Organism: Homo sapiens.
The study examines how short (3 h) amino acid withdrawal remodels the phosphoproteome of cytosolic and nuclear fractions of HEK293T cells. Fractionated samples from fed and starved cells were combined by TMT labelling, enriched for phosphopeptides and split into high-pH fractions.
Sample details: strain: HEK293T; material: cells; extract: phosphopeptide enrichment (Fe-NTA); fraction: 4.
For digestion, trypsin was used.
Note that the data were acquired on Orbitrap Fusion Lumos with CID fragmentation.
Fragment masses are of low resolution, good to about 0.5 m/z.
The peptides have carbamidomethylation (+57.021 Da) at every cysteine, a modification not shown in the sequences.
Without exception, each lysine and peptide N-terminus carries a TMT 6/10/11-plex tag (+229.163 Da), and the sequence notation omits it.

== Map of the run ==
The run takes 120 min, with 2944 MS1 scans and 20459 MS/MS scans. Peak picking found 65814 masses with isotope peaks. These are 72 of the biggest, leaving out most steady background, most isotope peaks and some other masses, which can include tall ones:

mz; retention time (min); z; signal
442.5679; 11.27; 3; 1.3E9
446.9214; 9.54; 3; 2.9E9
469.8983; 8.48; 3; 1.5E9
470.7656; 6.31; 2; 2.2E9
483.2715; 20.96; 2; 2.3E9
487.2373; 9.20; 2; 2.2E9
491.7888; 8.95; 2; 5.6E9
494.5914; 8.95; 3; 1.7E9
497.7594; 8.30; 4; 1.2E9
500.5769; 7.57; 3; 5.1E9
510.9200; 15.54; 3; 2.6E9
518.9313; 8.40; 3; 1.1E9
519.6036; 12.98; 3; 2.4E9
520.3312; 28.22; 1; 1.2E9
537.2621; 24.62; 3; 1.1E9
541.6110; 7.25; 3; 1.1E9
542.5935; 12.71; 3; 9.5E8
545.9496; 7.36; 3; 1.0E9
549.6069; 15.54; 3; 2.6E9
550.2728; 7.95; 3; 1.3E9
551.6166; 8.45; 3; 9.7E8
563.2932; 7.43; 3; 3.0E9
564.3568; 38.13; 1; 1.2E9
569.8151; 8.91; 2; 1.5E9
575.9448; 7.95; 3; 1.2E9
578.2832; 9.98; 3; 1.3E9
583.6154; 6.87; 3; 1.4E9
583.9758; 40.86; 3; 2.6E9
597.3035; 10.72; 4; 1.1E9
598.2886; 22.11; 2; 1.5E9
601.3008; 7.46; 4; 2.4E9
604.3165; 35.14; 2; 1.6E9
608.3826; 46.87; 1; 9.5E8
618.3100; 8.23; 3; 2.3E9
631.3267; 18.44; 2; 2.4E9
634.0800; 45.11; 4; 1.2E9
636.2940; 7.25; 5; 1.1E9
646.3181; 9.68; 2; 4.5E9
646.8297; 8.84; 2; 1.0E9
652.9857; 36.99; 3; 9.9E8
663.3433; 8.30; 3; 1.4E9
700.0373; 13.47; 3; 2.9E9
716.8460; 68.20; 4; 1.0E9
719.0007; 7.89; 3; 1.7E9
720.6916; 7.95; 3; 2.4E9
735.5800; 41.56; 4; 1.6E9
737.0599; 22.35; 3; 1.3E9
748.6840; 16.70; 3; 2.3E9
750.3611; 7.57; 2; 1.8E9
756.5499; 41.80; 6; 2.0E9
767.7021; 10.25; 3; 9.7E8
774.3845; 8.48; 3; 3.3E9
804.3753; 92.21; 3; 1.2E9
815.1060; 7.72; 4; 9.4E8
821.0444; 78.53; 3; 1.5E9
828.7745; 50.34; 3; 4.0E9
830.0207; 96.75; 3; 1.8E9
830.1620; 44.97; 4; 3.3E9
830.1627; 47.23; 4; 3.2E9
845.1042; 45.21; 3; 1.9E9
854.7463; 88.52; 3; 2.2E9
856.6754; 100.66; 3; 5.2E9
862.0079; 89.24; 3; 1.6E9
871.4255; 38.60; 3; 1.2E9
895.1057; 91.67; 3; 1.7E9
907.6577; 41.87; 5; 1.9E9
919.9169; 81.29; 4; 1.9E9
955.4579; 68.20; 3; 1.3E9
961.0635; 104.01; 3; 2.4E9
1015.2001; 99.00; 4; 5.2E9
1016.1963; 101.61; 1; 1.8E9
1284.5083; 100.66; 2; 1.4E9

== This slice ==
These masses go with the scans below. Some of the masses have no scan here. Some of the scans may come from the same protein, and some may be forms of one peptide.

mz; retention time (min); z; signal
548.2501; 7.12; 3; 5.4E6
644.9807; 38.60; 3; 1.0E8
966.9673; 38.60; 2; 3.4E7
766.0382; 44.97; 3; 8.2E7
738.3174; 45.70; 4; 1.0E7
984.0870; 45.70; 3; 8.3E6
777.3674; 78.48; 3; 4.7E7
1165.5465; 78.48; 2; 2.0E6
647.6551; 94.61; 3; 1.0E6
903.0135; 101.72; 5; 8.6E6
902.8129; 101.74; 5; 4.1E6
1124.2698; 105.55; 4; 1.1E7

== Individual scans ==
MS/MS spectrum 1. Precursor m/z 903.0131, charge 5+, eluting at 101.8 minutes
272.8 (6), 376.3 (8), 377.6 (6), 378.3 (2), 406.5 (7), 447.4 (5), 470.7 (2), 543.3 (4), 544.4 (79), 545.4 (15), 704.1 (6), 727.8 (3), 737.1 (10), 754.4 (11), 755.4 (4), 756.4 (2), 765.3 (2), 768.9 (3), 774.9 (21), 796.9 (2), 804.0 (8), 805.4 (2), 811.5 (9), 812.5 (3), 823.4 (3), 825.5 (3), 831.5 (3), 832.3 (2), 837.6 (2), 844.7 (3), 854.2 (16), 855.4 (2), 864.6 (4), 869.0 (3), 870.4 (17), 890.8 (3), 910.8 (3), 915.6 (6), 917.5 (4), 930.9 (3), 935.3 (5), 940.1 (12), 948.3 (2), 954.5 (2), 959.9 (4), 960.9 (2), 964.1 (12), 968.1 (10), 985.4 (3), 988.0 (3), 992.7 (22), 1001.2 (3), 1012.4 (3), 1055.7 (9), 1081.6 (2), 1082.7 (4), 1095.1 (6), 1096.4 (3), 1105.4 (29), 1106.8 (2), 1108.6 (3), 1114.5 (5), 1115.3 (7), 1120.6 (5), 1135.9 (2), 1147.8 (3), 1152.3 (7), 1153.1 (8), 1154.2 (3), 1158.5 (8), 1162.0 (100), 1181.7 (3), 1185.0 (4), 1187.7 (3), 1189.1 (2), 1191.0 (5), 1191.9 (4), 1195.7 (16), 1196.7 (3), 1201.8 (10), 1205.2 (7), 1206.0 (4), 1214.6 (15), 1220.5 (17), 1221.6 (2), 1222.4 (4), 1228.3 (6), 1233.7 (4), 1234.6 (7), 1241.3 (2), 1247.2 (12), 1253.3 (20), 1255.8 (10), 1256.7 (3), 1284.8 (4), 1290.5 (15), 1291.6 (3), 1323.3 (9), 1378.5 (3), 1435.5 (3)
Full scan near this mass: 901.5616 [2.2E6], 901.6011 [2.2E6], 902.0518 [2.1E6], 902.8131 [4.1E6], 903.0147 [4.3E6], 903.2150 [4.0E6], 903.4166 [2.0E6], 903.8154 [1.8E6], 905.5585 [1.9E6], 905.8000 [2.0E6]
Fragment assignments: y1 +K (376.3), y2 +A (447.4), y3 +P (544.4), y5 +PL (754.4), y6 +G (811.5), y22++ (1234.6), b18++ (1201.8), y3 iso1 (545.4), y5 iso1 (755.4), y6 iso1 (812.5)
Call: Y[Phospho]DVDLSLTTQDTEHDM[Oxidation]VISTSPSGGS[Phospho]EADIEGPLPAK as its M+1 isotope (prob. 0.30); YDVDLSLTTQDTEHDM[Oxidation]VISTS[Phospho]PSGGS[Phospho]EADIEGPLPAK as its M+1 isotope (prob. 0.15); YDVDLS[Phospho]LTTQDTEHDM[Oxidation]VISTSPSGGS[Phospho]EADIEGPLPAK as its M+1 isotope (prob. 0.05); Y[Phospho]DVDLSLTTQDTEHDM[Oxidation]VISTS[Phospho]PSGGSEADIEGPLPAK as its M+1 isotope (prob. 0.05)
The site of the modification is ambiguous.

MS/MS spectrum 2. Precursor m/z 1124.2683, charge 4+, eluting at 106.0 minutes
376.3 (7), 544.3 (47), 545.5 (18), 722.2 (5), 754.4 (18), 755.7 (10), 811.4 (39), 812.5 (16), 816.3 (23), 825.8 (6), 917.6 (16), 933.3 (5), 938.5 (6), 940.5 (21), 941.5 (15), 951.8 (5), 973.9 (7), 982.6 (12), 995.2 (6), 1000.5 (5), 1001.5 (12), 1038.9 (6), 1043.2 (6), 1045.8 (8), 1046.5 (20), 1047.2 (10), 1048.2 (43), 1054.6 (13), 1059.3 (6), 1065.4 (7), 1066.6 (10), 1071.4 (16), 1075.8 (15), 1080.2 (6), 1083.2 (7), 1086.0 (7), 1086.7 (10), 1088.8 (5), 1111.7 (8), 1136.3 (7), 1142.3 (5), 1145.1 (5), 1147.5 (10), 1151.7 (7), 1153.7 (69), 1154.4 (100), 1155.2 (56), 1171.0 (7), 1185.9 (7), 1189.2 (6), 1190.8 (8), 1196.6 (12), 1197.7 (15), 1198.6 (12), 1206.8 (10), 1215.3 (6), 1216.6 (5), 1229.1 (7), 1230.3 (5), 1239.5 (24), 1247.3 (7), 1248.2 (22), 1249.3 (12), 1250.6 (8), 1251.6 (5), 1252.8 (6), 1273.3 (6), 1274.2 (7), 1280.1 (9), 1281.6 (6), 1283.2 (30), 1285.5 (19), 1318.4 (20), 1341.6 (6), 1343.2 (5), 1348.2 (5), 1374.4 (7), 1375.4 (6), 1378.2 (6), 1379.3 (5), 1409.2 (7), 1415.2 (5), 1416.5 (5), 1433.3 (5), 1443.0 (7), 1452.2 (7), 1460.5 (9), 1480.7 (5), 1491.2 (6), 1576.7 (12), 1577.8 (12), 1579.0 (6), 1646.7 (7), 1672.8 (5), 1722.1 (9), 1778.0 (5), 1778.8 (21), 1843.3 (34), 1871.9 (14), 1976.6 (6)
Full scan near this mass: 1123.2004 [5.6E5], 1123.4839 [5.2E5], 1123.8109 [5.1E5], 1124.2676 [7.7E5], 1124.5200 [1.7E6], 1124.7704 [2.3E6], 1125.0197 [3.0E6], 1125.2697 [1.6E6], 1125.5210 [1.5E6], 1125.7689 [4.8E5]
Fragment assignments: y1 +K (376.3), y3 +PA (544.3), y5 +PL (754.4), y6 +G (811.4), y7 +E (940.5), y10 +ADI (1239.5), y16++ (917.6), b4 (722.2), b11 (1480.7), b18++ (1153.7), y17-H3PO4++ (951.8), b23-H3PO4++ (1374.4), y28+++ or y19-NH3++ (1086.7), y3 iso1 (545.5), y6 iso1 (812.5), y7 iso1 (941.5)
Call: YDVDLSLTTQDTEHDMVISTS[Phospho]PSGGS[Phospho]EADIEGPLPAK (prob. 0.35); YDVDLSLTTQDTEHDMVISTS[Phospho]PS[Phospho]GGSEADIEGPLPAK (prob. 0.25)
The site of the modification is ambiguous.

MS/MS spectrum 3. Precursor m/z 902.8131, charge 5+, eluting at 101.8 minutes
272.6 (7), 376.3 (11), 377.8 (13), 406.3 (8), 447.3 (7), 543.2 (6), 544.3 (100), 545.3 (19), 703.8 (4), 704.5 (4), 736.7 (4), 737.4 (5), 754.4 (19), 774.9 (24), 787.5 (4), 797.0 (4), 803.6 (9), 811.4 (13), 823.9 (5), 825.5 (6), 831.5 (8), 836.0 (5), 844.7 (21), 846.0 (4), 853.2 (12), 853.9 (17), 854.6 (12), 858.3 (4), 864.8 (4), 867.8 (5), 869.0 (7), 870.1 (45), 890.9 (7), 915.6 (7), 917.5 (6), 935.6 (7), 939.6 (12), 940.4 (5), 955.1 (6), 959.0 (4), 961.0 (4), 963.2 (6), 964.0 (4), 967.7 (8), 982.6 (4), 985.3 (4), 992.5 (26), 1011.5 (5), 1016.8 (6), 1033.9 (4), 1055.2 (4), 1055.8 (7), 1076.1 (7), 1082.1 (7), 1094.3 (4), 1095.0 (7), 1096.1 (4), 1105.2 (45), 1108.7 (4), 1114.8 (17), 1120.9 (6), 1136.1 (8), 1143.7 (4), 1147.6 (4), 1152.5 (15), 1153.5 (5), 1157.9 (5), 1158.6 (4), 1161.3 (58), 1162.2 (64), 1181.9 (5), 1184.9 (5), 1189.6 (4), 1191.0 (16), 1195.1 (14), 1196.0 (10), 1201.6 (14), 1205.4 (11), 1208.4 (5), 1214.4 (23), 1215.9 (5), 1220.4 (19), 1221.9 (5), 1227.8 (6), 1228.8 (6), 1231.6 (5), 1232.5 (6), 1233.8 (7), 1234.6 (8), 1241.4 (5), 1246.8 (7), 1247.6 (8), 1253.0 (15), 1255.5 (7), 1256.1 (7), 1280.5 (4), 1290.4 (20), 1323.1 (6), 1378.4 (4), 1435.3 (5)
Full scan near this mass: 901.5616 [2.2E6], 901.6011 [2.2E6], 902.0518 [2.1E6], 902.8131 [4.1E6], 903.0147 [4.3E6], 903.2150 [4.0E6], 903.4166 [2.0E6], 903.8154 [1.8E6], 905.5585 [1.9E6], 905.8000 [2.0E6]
Fragment assignments: y1 +K (376.3), y2 +A (447.3), y3 +P (544.3), y5 +PL (754.4), y5++ (377.8), y6 +G (811.4), y18++ (1011.5), y19++ +S (1055.2), y21++ +VI (1161.3), y22++ +M[Oxidation] (1234.6), b18++ (1201.6), b14-H3PO4++ (915.6), b20-H3PO4++ (1246.8), b21-H3PO4++ (1290.4), b18-H3PO4++ or y21-NH3++ (1152.5), y3 iso1 (545.3)
Call: YDVDLS[Phospho]LTTQDTEHDM[Oxidation]VISTSPSGGS[Phospho]EADIEGPLPAK (prob. 0.20); YDVDLSLTTQDT[Phospho]EHDM[Oxidation]VISTSPSGGS[Phospho]EADIEGPLPAK (prob. 0.10); YDVDLSLTT[Phospho]QDTEHDM[Oxidation]VISTSPSGGS[Phospho]EADIEGPLPAK (prob. 0.10); YDVDLS[Phospho]LTTQDTEHDM[Oxidation]VISTSPS[Phospho]GGSEADIEGPLPAK (prob. 0.05)
The site of the modification is ambiguous.

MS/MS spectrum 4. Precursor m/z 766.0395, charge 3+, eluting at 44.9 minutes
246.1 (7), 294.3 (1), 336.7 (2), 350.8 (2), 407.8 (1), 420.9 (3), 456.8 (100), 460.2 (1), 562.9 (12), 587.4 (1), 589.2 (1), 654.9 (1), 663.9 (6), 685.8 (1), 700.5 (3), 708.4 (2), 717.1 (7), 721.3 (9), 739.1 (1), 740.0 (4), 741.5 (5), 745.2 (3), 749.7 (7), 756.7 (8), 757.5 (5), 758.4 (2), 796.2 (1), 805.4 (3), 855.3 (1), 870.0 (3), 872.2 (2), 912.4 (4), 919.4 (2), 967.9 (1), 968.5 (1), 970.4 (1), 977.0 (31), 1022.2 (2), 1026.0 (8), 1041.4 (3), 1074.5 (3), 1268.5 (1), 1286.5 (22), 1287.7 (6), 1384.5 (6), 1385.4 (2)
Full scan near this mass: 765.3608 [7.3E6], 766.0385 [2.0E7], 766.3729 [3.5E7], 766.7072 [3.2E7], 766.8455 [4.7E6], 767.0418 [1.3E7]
Fragment assignments: y2 +AR (246.1), y8 (970.4), y12 (1384.5), b2 +KI (700.5), b2++ (350.8), b4 +PD (912.4), b4++ (456.8), b6++ +PD (562.9), b8++ +SD (663.9), b9++ +D (721.3), b14++ (1026.0), y7-H3PO4 (757.5), y10-H3PO4 (1074.5), y12-H3PO4 (1286.5), y14-H3PO4++ (749.7), b11-H3PO4++ (805.4), b12-H3PO4++ (870.0), b14-H3PO4++ (977.0), y7-H3PO4 iso1 (758.4), y12 iso1 (1385.4)
Call: KIPDPDSDDVS[Phospho]EVDAR (prob. 0.99)

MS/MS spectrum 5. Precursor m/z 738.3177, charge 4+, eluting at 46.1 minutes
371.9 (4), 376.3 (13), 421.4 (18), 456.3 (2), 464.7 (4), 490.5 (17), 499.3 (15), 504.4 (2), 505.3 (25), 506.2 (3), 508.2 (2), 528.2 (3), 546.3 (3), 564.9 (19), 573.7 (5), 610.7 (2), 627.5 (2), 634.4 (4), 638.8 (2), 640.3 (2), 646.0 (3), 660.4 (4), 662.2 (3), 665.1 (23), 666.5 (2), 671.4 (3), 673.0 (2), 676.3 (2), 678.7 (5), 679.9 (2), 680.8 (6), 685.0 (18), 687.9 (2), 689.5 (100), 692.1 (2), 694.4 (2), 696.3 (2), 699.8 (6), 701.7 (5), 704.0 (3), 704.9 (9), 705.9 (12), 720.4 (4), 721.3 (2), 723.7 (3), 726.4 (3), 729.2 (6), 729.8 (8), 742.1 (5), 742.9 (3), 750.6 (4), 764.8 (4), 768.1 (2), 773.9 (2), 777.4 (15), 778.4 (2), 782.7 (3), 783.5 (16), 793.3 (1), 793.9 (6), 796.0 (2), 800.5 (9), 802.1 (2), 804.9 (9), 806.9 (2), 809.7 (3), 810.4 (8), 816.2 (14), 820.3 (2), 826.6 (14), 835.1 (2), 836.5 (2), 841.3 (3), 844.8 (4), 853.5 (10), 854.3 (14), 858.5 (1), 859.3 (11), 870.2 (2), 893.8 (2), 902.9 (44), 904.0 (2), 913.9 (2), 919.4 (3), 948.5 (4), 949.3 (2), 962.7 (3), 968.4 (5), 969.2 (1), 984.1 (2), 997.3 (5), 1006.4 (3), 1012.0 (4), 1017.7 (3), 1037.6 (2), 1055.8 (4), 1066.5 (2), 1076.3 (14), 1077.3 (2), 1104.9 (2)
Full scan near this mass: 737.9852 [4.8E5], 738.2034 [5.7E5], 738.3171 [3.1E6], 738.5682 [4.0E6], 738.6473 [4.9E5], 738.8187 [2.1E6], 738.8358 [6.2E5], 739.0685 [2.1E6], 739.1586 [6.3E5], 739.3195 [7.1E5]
Fragment assignments: y1 +K (376.3), y2 +E (505.3), y3 +E (634.4), y11++ (854.3), y12++ +P (902.9), y13++ +M (968.4), y14++ +S (1012.0), b4 (546.3), b7++ +PVV (421.4), b14++ (800.5), b16++ +S[Phospho]E (948.5), y2 iso1 (506.2)
Call: SAASPVVSSMPERAS[Phospho]ES[Phospho]S[Phospho]SEEK (prob. 0.55); SAASPVVSSMPERAS[Phospho]ES[Phospho]SS[Phospho]EEK (prob. 0.15); SAASPVVSSMPERAS[Phospho]ESS[Phospho]S[Phospho]EEK (prob. 0.15); SAASPVVSSMPERASES[Phospho]S[Phospho]S[Phospho]EEK (prob. 0.15)
The site of the modification is ambiguous.

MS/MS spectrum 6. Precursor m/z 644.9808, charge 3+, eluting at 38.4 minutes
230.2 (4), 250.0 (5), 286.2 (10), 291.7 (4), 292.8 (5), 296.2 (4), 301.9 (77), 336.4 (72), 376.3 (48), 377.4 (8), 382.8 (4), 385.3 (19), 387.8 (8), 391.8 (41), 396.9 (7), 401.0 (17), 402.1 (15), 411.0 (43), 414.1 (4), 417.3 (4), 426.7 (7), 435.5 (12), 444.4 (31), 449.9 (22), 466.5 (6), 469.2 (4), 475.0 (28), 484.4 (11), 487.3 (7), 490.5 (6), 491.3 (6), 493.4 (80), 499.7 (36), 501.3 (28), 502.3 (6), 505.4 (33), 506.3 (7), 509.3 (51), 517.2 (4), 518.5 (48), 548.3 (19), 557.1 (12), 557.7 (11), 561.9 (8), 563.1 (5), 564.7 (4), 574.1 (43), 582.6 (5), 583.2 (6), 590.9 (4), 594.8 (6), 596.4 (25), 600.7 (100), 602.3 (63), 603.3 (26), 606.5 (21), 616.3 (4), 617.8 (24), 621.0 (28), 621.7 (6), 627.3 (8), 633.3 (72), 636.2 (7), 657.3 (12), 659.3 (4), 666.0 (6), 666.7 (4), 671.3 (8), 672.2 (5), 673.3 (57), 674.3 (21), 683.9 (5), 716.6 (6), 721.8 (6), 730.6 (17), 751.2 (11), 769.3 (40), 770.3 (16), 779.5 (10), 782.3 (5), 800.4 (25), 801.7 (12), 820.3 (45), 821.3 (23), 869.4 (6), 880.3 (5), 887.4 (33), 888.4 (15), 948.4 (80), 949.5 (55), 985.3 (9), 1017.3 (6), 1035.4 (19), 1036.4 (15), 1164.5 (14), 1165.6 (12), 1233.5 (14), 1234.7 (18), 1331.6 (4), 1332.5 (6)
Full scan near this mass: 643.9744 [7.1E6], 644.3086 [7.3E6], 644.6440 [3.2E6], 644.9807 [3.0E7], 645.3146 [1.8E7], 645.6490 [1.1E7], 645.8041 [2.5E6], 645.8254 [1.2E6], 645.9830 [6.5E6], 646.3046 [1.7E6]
Fragment assignments: y1 +K (376.3), y2 +E (505.4), y3 +P (602.3), y3++ (301.9), y4 +S[Phospho] (769.3), y4++ (385.3), y5++ +E (449.9), y6 +S (985.3), y6++ (493.4), y7++ +Q (557.1), y9++ +GF (659.3), y12++ +AVD (801.7), b3 +TAV (501.3), b4 +D (616.3), b5 +G (673.3), b6 +F (820.3), b6++ (411.0), b7 +Q (948.4), b7++ (475.0), b8 +S (1035.4), b8++ (518.5), b9 +E (1164.5), b10 +S[Phospho] (1331.6), b12++ +PE (779.5), y2-H2O (487.3), y4-H3PO4 (671.3), y5-H3PO4 (800.4), y5-H2O (880.3), y5-H3PO4++ (401.0), y6-H3PO4++ (444.4), y7-H2O++ (548.3), b8-H2O++ (509.3), b9-H2O++ (574.1), b10-H3PO4 (1233.5), b10-H2O++ (657.3), b12-H3PO4++ (730.6), y1 iso1 (377.4), b3 iso1 (502.3), y2 iso1 (506.3), y3 iso1 (603.3), b5 iso1 (674.3), y4 iso1 (770.3), b6 iso1 (821.3), b7 iso1 (949.5), b8 iso1 (1036.4), b9 iso1 (1165.6)
Call: TAVDGFQSES[Phospho]PEK (prob. 0.99)

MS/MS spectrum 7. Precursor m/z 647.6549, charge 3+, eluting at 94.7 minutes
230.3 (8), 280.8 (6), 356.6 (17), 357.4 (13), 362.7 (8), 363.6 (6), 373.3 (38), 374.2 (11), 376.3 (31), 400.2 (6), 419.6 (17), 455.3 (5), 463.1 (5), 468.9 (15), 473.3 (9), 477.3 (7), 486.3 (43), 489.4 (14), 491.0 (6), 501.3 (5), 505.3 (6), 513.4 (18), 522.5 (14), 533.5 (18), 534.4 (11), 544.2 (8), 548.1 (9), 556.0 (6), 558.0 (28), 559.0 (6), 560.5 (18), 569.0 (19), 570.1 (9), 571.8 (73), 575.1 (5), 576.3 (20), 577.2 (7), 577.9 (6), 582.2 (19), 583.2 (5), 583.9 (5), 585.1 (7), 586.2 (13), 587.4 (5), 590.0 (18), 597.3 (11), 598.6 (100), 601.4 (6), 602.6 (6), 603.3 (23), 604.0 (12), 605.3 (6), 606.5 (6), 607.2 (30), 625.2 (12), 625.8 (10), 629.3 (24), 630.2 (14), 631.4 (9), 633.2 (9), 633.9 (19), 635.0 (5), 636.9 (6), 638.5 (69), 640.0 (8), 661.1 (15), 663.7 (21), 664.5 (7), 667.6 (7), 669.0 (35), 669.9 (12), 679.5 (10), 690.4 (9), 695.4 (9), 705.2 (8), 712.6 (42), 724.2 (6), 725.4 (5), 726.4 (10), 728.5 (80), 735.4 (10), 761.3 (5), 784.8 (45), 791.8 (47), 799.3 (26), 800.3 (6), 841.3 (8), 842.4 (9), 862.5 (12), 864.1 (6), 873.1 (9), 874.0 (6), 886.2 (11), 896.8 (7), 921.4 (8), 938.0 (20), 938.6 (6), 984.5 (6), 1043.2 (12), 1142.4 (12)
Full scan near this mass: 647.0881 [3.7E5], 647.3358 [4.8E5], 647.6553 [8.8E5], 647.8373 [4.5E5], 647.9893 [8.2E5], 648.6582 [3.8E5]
Fragment assignments: y3 +PTR (373.3), y4 +L (486.3), y6 +LE (728.5), y7 +A (799.3), y7++ (400.2), y13++ (725.4), b7 (1043.2), b7++ (522.5), b8 +V (1142.4), b8++ (571.8), b9++ +A (607.2), b12++ +LEL (784.8), y5-H2O (597.3), b4-H3PO4 (690.4), b7-H3PO4++ (473.3), b7-H2O++ (513.4), b9-H2O++ (598.6), b11-H3PO4++ (679.5), y3 iso1 (374.2), y7 iso1 (800.3)
Call: FDS[Phospho]EPSAVALELPTR (prob. 0.60); FDSEPS[Phospho]AVALELPTR (prob. 0.35)
The site of the modification is ambiguous.

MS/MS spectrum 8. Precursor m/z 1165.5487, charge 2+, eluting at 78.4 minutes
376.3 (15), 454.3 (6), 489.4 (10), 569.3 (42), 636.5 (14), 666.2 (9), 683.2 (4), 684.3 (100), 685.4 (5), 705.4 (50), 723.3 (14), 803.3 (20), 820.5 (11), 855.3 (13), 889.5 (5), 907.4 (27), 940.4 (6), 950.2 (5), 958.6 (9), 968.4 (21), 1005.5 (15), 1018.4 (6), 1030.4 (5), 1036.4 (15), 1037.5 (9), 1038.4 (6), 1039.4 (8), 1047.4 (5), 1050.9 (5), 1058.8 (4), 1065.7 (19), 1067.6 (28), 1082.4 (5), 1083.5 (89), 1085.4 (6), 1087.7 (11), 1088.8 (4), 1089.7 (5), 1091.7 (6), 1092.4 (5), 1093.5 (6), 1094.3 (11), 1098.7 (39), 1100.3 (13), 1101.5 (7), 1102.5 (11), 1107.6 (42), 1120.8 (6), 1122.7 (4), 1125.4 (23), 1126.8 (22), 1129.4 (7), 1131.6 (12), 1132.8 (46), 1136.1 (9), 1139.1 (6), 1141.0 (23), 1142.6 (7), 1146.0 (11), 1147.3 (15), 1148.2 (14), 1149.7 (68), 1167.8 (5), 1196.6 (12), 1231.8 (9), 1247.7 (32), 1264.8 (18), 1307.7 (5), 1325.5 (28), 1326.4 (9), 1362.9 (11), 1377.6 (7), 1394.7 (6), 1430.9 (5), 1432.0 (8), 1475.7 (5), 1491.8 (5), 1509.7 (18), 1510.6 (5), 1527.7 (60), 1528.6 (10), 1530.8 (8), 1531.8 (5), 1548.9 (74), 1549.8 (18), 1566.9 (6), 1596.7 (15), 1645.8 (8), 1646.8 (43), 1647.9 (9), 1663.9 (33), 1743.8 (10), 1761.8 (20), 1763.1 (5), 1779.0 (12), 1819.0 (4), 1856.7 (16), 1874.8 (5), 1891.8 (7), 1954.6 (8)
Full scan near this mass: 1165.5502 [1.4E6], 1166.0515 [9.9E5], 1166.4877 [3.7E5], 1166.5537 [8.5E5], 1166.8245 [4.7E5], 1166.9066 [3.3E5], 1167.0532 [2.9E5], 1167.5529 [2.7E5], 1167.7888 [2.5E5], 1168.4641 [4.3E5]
Fragment assignments: y1 +K (376.3), y2 +L (489.4), y3 +F (636.5), y4 +S[Phospho] (803.3), y6 +SD (1005.5), y8 +LE (1247.7), y10 +ID (1475.7), y12 +GN (1646.8), y13 +D (1761.8), b2 +SH (454.3), b3 +D (569.3), b4 +D (684.3), b6 +GN (855.3), b7 +I (968.4), b8 +D (1083.5), b9 +L (1196.6), b10 +E (1325.5), b12 +SD (1527.7), y4-H3PO4 (705.4), y5-H3PO4 (820.5), y6-H3PO4 (907.4), y7-H3PO4 (1036.4), y8-H3PO4 (1149.7), y9-H3PO4 (1264.8), y10-H3PO4 (1377.6), y11-H3PO4 (1491.8), y12-H3PO4 (1548.9), y13-H3PO4 (1663.9), y15-H3PO4++ (958.6), b4-H2O (666.2), b5-H2O (723.3), b10-H2O (1307.7), b11-H2O (1394.7), b12-H2O (1509.7), b13-H3PO4 (1596.7), b15-H3PO4 (1856.7), a7 (940.4), b14-H3PO4 or y13-H2O (1743.8), b4 iso1 (685.4), y7-H3PO4 iso1 (1037.5), b10 iso1 (1326.4), b12 iso1 (1528.6), y12-H3PO4 iso1 (1549.8), y12 iso1 (1647.9)
Call: SHDDGNIDLESDS[Phospho]FLK (prob. 0.98)

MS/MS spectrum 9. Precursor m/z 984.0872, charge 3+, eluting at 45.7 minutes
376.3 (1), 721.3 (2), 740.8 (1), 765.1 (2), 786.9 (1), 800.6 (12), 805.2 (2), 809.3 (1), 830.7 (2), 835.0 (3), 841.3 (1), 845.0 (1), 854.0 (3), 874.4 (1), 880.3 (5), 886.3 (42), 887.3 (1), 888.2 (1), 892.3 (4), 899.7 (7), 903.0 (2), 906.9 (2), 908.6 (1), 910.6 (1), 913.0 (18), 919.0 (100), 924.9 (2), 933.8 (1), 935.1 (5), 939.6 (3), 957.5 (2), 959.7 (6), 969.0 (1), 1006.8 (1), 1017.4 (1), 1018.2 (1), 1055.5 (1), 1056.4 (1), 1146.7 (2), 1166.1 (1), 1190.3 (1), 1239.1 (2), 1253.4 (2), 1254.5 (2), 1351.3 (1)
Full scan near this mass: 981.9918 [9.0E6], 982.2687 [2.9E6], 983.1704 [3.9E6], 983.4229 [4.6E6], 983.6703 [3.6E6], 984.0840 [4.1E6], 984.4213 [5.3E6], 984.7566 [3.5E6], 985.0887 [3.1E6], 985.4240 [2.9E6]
Fragment assignments: y12++ (903.0), b10 (1146.7), b13++ +PER (765.1), b14++ +A (800.6), y11-H3PO4++ (805.2), y12-H3PO4++ (854.0), b15-H3PO4++ (835.0), b16-H3PO4++ (899.7), b16-H2O++ (939.6)
Call: SAASPVVSSMPERAS[Phospho]ES[Phospho]S[Phospho]SEEK (prob. 0.50); SAASPVVSSMPERAS[Phospho]ES[Phospho]SS[Phospho]EEK (prob. 0.25); SAASPVVSSMPERAS[Phospho]ESS[Phospho]S[Phospho]EEK (prob. 0.20)
The site of the modification is ambiguous.

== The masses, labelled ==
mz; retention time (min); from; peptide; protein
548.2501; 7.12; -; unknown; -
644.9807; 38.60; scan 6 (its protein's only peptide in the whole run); TAVDGFQSES[Phospho]PEK; CDYL (rests on one peptide)
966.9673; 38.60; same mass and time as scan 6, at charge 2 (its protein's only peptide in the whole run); TAVDGFQSES[Phospho]PEK; CDYL (rests on one peptide)
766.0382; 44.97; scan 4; KIPDPDSDDVS[Phospho]EVDAR; SMARCA4
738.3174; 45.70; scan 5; SAASPVVSSMPERAS[Phospho]ES[Phospho]S[Phospho]SEEK (site uncertain); SON
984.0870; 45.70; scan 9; SAASPVVSSMPERAS[Phospho]ES[Phospho]S[Phospho]SEEK (site uncertain); SON
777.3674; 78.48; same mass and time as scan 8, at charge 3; SHDDGNIDLESDS[Phospho]FLK; SON
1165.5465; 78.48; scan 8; SHDDGNIDLESDS[Phospho]FLK; SON
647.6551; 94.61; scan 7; FDS[Phospho]EPSAVALELPTR (site uncertain); SON
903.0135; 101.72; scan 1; Y[Phospho]DVDLSLTTQDTEHDM[Oxidation]VISTSPSGGS[Phospho]EADIEGPLPAK as its M+1 isotope (only a guess); SON, if the peptide is right
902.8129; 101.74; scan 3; YDVDLS[Phospho]LTTQDTEHDM[Oxidation]VISTSPSGGS[Phospho]EADIEGPLPAK (only a guess); SON, if the peptide is right
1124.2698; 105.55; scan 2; YDVDLSLTTQDTEHDMVISTS[Phospho]PSGGS[Phospho]EADIEGPLPAK (only a guess); SON, if the peptide is right

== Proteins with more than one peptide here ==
- Scans 5, 7, 8 and 9: 3 peptides of Protein SON (SON, P18583). These scans cover residues 142-172 and 1766-1787 of its 2426 residues. Scans 1, 2 and 3 may belong here too.